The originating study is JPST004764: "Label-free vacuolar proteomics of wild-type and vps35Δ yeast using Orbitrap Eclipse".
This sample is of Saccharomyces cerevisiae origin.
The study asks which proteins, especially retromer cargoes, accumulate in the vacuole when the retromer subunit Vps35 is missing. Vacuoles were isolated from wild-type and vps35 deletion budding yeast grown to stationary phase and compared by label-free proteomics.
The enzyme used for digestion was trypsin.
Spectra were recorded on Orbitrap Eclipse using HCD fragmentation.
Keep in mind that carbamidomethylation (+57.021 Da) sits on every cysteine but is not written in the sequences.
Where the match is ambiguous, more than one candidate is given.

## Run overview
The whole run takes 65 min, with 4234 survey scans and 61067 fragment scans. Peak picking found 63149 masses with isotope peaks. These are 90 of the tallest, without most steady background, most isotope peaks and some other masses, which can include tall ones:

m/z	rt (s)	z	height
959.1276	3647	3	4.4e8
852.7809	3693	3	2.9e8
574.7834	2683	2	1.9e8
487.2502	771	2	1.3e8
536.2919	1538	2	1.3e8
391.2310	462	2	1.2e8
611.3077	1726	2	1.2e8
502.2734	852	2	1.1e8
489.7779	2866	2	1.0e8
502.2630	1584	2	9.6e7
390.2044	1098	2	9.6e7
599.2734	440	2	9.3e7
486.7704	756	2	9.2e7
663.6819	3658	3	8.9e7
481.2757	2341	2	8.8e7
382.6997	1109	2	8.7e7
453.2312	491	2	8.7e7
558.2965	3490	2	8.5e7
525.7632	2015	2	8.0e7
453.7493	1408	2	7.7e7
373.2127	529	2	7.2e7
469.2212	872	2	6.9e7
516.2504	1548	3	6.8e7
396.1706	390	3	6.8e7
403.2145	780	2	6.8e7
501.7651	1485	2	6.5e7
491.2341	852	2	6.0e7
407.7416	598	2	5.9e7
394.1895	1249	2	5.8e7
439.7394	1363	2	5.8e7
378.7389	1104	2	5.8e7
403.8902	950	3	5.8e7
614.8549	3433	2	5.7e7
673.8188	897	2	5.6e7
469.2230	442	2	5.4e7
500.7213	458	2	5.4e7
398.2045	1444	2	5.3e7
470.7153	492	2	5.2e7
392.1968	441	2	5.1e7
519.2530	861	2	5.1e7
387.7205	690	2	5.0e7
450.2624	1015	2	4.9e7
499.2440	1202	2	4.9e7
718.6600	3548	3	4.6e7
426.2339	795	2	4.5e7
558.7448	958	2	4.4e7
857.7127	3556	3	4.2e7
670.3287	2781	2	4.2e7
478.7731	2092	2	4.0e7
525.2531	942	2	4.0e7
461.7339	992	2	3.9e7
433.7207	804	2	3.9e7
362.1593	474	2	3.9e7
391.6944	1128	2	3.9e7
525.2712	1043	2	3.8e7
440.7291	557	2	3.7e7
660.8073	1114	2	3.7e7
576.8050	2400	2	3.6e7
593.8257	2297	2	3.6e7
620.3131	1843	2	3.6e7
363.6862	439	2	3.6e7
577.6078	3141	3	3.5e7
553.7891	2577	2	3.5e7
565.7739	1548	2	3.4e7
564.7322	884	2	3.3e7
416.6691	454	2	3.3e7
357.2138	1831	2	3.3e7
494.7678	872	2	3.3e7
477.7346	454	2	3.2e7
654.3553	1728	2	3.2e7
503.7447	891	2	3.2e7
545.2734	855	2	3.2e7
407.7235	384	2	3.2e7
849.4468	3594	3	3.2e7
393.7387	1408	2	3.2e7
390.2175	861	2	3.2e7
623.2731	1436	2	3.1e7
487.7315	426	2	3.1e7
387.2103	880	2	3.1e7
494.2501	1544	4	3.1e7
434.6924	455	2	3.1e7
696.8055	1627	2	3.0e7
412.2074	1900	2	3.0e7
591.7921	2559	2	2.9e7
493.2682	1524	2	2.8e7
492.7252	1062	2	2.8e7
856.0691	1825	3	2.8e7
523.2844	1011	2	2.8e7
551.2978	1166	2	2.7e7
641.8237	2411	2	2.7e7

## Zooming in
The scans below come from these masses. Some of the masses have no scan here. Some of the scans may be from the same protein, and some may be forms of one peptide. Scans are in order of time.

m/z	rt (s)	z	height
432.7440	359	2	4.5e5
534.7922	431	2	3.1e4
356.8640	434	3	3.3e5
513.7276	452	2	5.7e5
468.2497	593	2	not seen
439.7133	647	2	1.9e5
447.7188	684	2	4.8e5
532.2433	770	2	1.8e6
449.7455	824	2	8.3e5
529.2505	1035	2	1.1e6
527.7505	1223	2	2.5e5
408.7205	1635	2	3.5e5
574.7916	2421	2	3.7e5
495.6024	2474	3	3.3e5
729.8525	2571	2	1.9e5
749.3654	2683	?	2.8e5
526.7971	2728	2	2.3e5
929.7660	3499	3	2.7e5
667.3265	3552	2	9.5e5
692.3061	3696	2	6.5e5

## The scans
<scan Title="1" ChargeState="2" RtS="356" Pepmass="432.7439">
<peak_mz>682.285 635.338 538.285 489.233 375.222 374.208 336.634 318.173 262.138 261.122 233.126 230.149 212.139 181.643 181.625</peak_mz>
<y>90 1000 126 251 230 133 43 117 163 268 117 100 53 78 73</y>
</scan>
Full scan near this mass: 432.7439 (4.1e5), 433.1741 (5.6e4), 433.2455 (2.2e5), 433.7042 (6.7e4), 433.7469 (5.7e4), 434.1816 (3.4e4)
Proposed sequence: TKPYLDK - almost certain, 98%
Source protein: Reticulon-like protein 1 (RTN1, Q04947)
Ion assignments: y5 635.338 | PY internal 261.122 | PYLD internal 489.233 | y3 375.222 | y2 262.138 | PYL internal 374.208 | y4 538.285 | y5++ 318.173 | PY-CO internal 233.126 | b2 230.149 | b2-H2O 212.139

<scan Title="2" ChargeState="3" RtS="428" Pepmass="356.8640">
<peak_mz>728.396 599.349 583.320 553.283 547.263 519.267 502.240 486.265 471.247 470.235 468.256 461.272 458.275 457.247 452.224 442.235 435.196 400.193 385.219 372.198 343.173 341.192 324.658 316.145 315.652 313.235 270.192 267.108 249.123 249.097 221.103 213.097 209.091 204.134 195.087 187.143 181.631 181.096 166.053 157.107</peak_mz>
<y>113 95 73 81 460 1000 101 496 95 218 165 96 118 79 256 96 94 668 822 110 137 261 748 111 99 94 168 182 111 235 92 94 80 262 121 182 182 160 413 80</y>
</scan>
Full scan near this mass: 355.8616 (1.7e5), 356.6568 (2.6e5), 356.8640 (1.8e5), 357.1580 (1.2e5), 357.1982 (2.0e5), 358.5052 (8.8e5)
Proposed sequence: RLDTLEHGK - almost certain, 99%
Source protein: Protein FMP16, mitochondrial (FMP16, Q12497)
Ion assignments: b3 385.219 | b4 486.265 | y2 204.134 | y3 341.192 | y4-H2O 452.224 | y4 470.235 | b2 270.192 | b4-H2O 468.256 | b6 728.396 | b5 599.349 | y5 583.320

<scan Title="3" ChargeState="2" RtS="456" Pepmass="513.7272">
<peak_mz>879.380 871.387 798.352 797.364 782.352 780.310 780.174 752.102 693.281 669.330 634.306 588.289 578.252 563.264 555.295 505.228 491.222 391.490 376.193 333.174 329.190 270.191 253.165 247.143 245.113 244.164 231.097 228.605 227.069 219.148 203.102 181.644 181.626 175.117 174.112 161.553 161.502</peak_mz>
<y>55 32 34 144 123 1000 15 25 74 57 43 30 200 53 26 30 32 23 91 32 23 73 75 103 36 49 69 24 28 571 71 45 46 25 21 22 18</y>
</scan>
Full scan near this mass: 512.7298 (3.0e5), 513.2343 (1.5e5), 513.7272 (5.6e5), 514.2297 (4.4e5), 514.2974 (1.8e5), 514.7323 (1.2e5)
Proposed sequence: FVSDSDSNR - almost certain, 99%
Source protein: Mannosyl phosphorylinositol ceramide synthase regulatory protein CSG2 (CSG2, P35206)
Ion assignments: y7 780.310 | a2 219.148 | y5 578.252 | b2 247.143 | y3 376.193 | y6 693.281 | y8 879.380 | y4 491.222 | y1 175.117

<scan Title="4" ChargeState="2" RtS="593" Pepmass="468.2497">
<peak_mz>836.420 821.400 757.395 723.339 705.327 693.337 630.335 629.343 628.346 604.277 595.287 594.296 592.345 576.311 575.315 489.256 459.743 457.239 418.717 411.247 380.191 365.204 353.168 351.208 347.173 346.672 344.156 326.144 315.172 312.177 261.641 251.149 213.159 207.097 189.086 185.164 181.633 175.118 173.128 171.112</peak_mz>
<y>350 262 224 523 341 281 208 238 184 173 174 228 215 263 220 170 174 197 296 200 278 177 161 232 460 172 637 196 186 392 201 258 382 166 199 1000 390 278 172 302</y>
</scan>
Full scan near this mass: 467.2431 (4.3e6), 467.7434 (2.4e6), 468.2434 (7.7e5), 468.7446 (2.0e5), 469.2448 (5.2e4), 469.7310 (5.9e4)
Proposed sequence: VLEHLHST - almost certain, 99%
Source protein: Cytochrome b-c1 complex subunit 1, mitochondrial (COR1, P07256)
Ion assignments: a2 185.164 | y3 344.156 | y6 723.339 | b2 213.159 | y7 836.420 | y6-H2O 705.327 | y7++ 418.717 | LEH internal 380.191 | HL internal 251.149 | y5 594.296 | b5 592.345 | y2-H2O 189.086 | y4 457.239 | y3-H2O 326.144 | b6++ 365.204 | y2 207.097 | y6-H2O++ 353.168

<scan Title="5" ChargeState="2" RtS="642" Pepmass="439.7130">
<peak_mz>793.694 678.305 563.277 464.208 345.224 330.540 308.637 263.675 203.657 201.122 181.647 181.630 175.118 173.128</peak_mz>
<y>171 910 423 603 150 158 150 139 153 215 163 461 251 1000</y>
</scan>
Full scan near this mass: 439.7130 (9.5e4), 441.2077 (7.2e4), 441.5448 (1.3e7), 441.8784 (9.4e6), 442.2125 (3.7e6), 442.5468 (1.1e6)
Proposed sequence: SLDVSSDR - almost certain, 99%
Source protein: Large ribosomal subunit protein uL24B (RPL26B, P53221) (or a close relative)
Ion assignments: a2 173.128 | y6 678.305 | y4 464.208 | y5 563.277 | y1 175.118 | b2 201.122

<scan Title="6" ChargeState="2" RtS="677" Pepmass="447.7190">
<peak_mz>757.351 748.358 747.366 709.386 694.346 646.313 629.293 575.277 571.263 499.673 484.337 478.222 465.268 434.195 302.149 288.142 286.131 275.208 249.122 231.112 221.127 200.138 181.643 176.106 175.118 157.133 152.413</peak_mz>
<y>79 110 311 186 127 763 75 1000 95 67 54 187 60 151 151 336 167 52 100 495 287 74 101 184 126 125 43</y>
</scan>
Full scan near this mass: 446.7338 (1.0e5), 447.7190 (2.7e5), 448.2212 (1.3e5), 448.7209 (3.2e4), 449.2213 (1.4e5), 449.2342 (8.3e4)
Proposed sequence: FTAPSSER - almost certain, 99%
Source protein: Large ribosomal subunit protein uL24B (RPL26B, P53221)
Ion assignments: y5 575.277 | y6 646.313 | b2-H2O 231.112 | y5++ 288.142 | y7 747.366 | a2 221.127 | y4 478.222 | b3-H2O 302.149 | y1 175.118 | b2 249.122 | y6-NH3 629.293

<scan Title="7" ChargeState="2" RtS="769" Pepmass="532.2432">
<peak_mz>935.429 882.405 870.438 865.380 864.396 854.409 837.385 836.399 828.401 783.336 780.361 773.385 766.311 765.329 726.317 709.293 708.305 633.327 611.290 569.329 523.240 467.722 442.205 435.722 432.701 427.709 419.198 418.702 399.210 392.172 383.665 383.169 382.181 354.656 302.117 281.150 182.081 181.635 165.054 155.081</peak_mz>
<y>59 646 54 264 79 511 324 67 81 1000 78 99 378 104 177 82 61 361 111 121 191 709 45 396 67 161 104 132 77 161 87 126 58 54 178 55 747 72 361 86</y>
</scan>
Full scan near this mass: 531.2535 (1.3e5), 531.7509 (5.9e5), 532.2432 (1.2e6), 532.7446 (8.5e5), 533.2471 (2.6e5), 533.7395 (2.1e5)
Proposed sequence: QNRPDDGVY - almost certain, 99%
Source protein: Protein FMP16, mitochondrial (FMP16, Q12497)
Ion assignments: b7 783.336 | y1 182.081 | b8 882.405 | a8 854.409 | b7-NH3 766.311 | b8-NH3 865.380 | p-H2O++ 523.240 | b6 726.317 | b7++ 392.172 | b7-H2O++ 383.169 | b5 611.290 | b7-H2O 765.329 | b6-NH3 709.293 | b8-H2O 864.396 | b3 399.210 | b8-H2O++ 432.701 | b6-H2O 708.305 | y8 935.429 | b3-NH3 382.181 | y2 281.150 | b6-H2O++ 354.656

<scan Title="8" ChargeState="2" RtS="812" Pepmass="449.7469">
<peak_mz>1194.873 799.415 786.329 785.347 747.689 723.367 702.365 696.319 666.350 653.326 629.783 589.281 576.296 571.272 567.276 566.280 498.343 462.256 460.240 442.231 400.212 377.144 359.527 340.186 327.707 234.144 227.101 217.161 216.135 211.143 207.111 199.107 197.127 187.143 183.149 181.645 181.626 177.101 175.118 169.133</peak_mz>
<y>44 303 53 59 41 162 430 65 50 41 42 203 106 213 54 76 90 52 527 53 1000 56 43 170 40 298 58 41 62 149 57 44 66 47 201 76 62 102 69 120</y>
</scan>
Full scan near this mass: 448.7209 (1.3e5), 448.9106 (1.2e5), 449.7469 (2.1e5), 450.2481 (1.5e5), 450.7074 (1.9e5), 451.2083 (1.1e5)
Proposed sequence: VPLEPESK - almost certain, 99%
Source protein: Reticulon-like protein 1 (RTN1, Q04947)
Ion assignments: y7++ 400.212 | y4 460.240 | y6 702.365 | y7 799.415 | y2 234.144 | y5-H2O 571.272 | y5 589.281 | PL-CO internal 183.149 | PLE internal 340.186 | PL internal 211.143 | a2 169.133 | PLEPE internal 566.280 | b2 197.127 | y2-H2O 216.135 | EP internal 227.101 | y4-H2O 442.231 | EP-CO internal 199.107

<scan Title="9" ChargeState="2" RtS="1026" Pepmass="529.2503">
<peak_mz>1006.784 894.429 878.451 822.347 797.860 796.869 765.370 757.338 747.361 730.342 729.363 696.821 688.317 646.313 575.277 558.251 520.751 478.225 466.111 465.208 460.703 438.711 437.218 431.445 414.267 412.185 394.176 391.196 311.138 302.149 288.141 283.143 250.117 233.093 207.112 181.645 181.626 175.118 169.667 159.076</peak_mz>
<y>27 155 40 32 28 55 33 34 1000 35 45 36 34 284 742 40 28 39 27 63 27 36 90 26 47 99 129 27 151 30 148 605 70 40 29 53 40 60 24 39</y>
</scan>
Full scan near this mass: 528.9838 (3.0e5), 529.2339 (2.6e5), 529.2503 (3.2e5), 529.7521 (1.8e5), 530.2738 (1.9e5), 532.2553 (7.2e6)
Relative to scan 6, this peptide measures about 163.06 Da heavier. The peaks in common include that scan's y1, y4, y5, y5++, y6 and y7. Shifted by that mass: scan 6's b2 to 412.185 (b3 here).
Proposed sequence: YFTAPSSER - almost certain, 99%
Source protein: Large ribosomal subunit protein uL24B (RPL26B, P53221)
Ion assignments: y7 747.361 | y5 575.277 | a2 283.143 | y6 646.313 | y8 894.429 | b2 311.138 | y5++ 288.141 | b3-H2O 394.176 | b3 412.185 | b4-H2O 465.208 | y1 175.118 | y5-NH3 558.251 | y4 478.225 | y8-H2O++ 438.711 | y3 391.196

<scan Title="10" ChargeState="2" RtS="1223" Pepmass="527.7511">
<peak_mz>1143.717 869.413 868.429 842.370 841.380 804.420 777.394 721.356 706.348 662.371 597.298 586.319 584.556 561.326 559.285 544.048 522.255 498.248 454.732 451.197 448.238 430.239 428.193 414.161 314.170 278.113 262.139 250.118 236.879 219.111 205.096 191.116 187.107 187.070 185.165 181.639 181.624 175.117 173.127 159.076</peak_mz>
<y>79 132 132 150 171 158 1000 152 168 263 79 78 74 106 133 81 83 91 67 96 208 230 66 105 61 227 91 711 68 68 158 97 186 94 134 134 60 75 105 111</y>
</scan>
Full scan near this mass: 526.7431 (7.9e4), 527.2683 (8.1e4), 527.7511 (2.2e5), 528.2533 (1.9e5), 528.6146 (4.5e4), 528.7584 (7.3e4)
Proposed sequence: YNAFEPASR - almost certain, 99%
Source protein: Cytochrome b-c1 complex subunit 1, mitochondrial (COR1, P07256)
Ion assignments: y7 777.394 | a2 250.118 | y4 430.239 | b2 278.113 | y6 706.348 | y5 559.285 | AS internal 159.076 | AF-CO internal 191.116 | y1 175.117 | AF internal 219.111

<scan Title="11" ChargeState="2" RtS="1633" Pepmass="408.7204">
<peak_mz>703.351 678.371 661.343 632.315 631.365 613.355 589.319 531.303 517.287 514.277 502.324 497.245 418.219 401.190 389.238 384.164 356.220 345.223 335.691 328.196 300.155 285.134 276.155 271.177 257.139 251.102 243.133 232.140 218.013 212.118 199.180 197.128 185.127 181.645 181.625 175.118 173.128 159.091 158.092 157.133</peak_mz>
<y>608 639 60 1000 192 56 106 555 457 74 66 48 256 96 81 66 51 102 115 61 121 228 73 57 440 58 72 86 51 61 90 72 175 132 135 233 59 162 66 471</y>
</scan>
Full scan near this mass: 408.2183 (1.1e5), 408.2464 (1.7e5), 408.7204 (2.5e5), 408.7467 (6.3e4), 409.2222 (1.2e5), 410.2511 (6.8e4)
Proposed sequence: IGDWIGR - almost certain, 98%
Source protein: Hexose transporter HXT14 (HXT14, P42833)
Ion assignments: y6 703.351 | y4 531.303 | y1 175.118 | imm W 159.091 | y3 345.223 | y2 232.140 | y4-NH3 514.277 | y1-NH3 158.092 | y3-NH3 328.196

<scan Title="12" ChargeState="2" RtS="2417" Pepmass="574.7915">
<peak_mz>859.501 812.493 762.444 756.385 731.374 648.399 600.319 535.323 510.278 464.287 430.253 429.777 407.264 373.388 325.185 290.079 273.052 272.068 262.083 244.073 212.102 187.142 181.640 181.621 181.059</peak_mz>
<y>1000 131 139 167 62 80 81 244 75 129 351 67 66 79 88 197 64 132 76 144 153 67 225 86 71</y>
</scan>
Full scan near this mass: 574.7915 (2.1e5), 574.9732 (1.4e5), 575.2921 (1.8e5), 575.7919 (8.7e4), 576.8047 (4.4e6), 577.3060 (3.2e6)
Proposed sequence: ECPNIAGFIK - almost certain, 99%
Source protein: Reticulon-like protein 1 (RTN1, Q04947)
Ion assignments: y8 859.501 | y8++ 430.253 | y5 535.323 | b2 290.079 | PN internal 212.102 | y7 762.444 | b2-H2O 272.068 | y4 464.287 | PNI internal 325.185 | y6 648.399 | a2 262.083 | y3 407.264

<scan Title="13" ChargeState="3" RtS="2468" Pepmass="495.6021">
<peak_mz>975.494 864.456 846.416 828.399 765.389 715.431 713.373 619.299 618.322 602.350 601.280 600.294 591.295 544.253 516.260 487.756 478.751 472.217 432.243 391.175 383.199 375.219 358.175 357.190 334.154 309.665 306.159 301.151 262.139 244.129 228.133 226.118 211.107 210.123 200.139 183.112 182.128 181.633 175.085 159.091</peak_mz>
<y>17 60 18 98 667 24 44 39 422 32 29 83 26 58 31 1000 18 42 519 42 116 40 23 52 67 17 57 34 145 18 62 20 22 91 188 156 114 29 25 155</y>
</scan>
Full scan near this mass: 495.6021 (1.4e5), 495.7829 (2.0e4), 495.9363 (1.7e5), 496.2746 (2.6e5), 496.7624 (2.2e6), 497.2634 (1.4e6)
Proposed sequence: IHSGVLSSIESDLK - about even, 50%
Source protein: Nucleoporin NUP53 (NUP53, Q03790), if the peptide is right
Ion assignments: y9-NH3++ 487.756 | y3 375.219 | y5 591.295 | SGV-H2O internal 226.118 | SGV internal 244.129

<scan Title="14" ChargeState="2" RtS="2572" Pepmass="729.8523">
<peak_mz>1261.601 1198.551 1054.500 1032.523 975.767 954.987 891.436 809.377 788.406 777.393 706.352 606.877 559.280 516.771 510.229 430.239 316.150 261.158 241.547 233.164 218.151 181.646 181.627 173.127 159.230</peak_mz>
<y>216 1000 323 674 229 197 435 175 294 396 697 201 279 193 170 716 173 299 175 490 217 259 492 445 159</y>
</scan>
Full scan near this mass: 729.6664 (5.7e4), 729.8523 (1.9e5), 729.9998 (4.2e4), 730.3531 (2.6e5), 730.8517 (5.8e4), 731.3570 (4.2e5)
Against scan 10, this peptide measures about 404.20 Da heavier. Recurring here: that scan's y4, y5, y6 and y7.
Proposed sequence: IFGSYNAFEPASR - almost certain, 99%
Source protein: Cytochrome b-c1 complex subunit 1, mitochondrial (COR1, P07256)
Ion assignments: y11 1198.551 | y4 430.239 | y6 706.352 | a2 233.164 | y8 891.436 | y7 777.393 | y9 1054.500 | b2 261.158 | y5 559.280

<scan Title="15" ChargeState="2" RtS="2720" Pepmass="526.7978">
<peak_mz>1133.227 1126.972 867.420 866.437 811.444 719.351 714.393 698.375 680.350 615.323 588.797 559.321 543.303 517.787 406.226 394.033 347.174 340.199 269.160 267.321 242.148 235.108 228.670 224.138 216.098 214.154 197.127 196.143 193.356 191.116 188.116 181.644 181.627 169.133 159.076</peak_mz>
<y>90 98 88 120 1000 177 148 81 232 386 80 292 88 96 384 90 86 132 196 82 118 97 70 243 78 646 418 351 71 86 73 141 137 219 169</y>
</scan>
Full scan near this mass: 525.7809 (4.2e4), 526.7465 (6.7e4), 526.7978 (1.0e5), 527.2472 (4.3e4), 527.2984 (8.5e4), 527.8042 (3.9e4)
Proposed sequence: QLPVFQAHI - almost certain, 99%
Source protein: Reticulon-like protein 1 (RTN1, Q04947)
Ion assignments: y7 811.444 | a2 214.154 | PV internal 197.127 | y5 615.323 | y7++ 406.226 | b2-H2O 224.138 | PVFQAH internal 680.350 | PV-CO internal 169.133 | y2 269.160 | y6 714.393 | y3 340.199 | b2 242.148 | p-H2O++ 517.787 | FQA internal 347.174

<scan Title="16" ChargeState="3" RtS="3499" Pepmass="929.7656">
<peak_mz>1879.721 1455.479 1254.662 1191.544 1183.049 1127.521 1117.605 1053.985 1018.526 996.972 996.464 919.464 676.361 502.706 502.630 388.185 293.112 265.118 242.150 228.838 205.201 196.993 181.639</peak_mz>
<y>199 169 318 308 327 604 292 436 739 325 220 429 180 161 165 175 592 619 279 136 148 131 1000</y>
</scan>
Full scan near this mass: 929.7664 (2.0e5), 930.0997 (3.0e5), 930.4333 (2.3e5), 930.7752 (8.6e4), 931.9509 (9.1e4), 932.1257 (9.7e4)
Proposed sequence: EYLQFDSTEYEQHVVGWTGEITR - highly likely, 90%
Source protein: Trehalose-phosphatase (TPS2, P31688)
Ion assignments: y9 1018.526 | a2 265.118 | y19++ 1127.521 | b2 293.112 | y18++ 1053.985 | y8 919.464 | y20-NH3++ 1183.049 | y17++ isotope 996.972 | y11 1254.662 | y20++ 1191.544 | y10 1117.605 | LQ internal 242.150 | y17++ 996.464 | y6 676.361 | b3-H2O 388.185

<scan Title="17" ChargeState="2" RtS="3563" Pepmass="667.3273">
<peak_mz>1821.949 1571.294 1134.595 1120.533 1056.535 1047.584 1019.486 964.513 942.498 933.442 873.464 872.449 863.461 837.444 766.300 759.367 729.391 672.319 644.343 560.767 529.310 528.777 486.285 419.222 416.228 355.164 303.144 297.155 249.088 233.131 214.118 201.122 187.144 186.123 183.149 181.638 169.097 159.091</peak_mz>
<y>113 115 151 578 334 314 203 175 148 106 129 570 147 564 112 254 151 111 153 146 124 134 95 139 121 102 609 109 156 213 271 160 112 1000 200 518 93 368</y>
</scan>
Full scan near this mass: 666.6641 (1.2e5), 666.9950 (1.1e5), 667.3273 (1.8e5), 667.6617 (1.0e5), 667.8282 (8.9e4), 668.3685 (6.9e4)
Proposed sequence: NVTM[Oxidation]IDDLIHF - almost certain, 99%
Source protein: Cytochrome b-c1 complex subunit 1, mitochondrial (COR1, P07256)
Ion assignments: a2 186.123 | y2 303.144 | y9 1120.533 | y7 872.449 | y9-CH4SO 1056.535 | b2 214.118 | y6 759.367 | y8 1019.486 | VT internal 201.122 | TM[Oxidation] internal 249.088 | y5 644.343 | y9++ 560.767 | y4 529.310 | y3 416.228 | b3-H2O 297.155

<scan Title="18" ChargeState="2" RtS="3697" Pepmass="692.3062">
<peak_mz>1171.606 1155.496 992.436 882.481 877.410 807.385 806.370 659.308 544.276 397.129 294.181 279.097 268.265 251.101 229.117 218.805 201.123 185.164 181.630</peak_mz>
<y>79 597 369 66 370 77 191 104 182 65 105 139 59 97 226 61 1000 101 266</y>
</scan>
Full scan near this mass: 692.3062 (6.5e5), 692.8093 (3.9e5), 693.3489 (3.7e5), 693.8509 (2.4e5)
Proposed sequence: DIYDAFDSYFK - almost certain, 99%
Source protein: Ubiquitin carboxyl-terminal hydrolase 2 (UBP2, Q01476)
Ion assignments: a2 201.123 | y9 1155.496 | y7 877.410 | y8 992.436 | b2 229.117 | y6 806.370 | y4 544.276 | YD internal 279.097 | y2 294.181 | y5 659.308 | SY internal 251.101

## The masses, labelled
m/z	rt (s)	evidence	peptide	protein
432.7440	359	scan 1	TKPYLDK	RTN1
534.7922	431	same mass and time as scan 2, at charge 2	RLDTLEHGK	FMP16
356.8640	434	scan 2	RLDTLEHGK	FMP16
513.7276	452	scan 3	FVSDSDSNR	CSG2
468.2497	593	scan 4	VLEHLHST	COR1
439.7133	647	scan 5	SLDVSSDR	RPL26B (or a close relative)
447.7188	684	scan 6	FTAPSSER	RPL26B
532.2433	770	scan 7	QNRPDDGVY	FMP16
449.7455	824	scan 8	VPLEPESK	RTN1
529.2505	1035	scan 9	YFTAPSSER	RPL26B
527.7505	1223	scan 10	YNAFEPASR	COR1
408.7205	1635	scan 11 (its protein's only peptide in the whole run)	IGDWIGR	HXT14 (rests on one peptide)
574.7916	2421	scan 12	ECPNIAGFIK	RTN1
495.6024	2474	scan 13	IHSGVLSSIESDLK (only a guess)	NUP53, if the peptide is right
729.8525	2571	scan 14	IFGSYNAFEPASR	COR1
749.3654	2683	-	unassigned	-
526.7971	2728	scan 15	QLPVFQAHI	RTN1
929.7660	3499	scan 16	EYLQFDSTEYEQHVVGWTGEITR	TPS2
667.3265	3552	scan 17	NVTM[Oxidation]IDDLIHF	COR1
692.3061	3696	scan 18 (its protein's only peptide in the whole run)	DIYDAFDSYFK	UBP2 (rests on one peptide)

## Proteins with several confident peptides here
- Scans 1, 8, 12 and 15: 4 peptides of Reticulon-like protein 1 (RTN1, Q04947). These scans cover residues 89-98, 107-115, 197-203 and 240-247 of its 295 residues.
- Scans 2 and 7: 2 peptides of Protein FMP16, mitochondrial (FMP16, Q12497). These scans cover residues 54-62 and 85-93 of its 93 residues.
- Scans 4, 10, 14 and 17: 4 peptides of Cytochrome b-c1 complex subunit 1, mitochondrial (COR1, P07256). These scans cover residues 160-167, 284-296 and 336-346 of its 457 residues.
- Scans 5, 6 and 9: 3 peptides of Large ribosomal subunit protein uL24B (RPL26B, P53221). These scans cover residues 5-12 and 19-27 of its 127 residues. 1 of the peptides could also come from a close relative.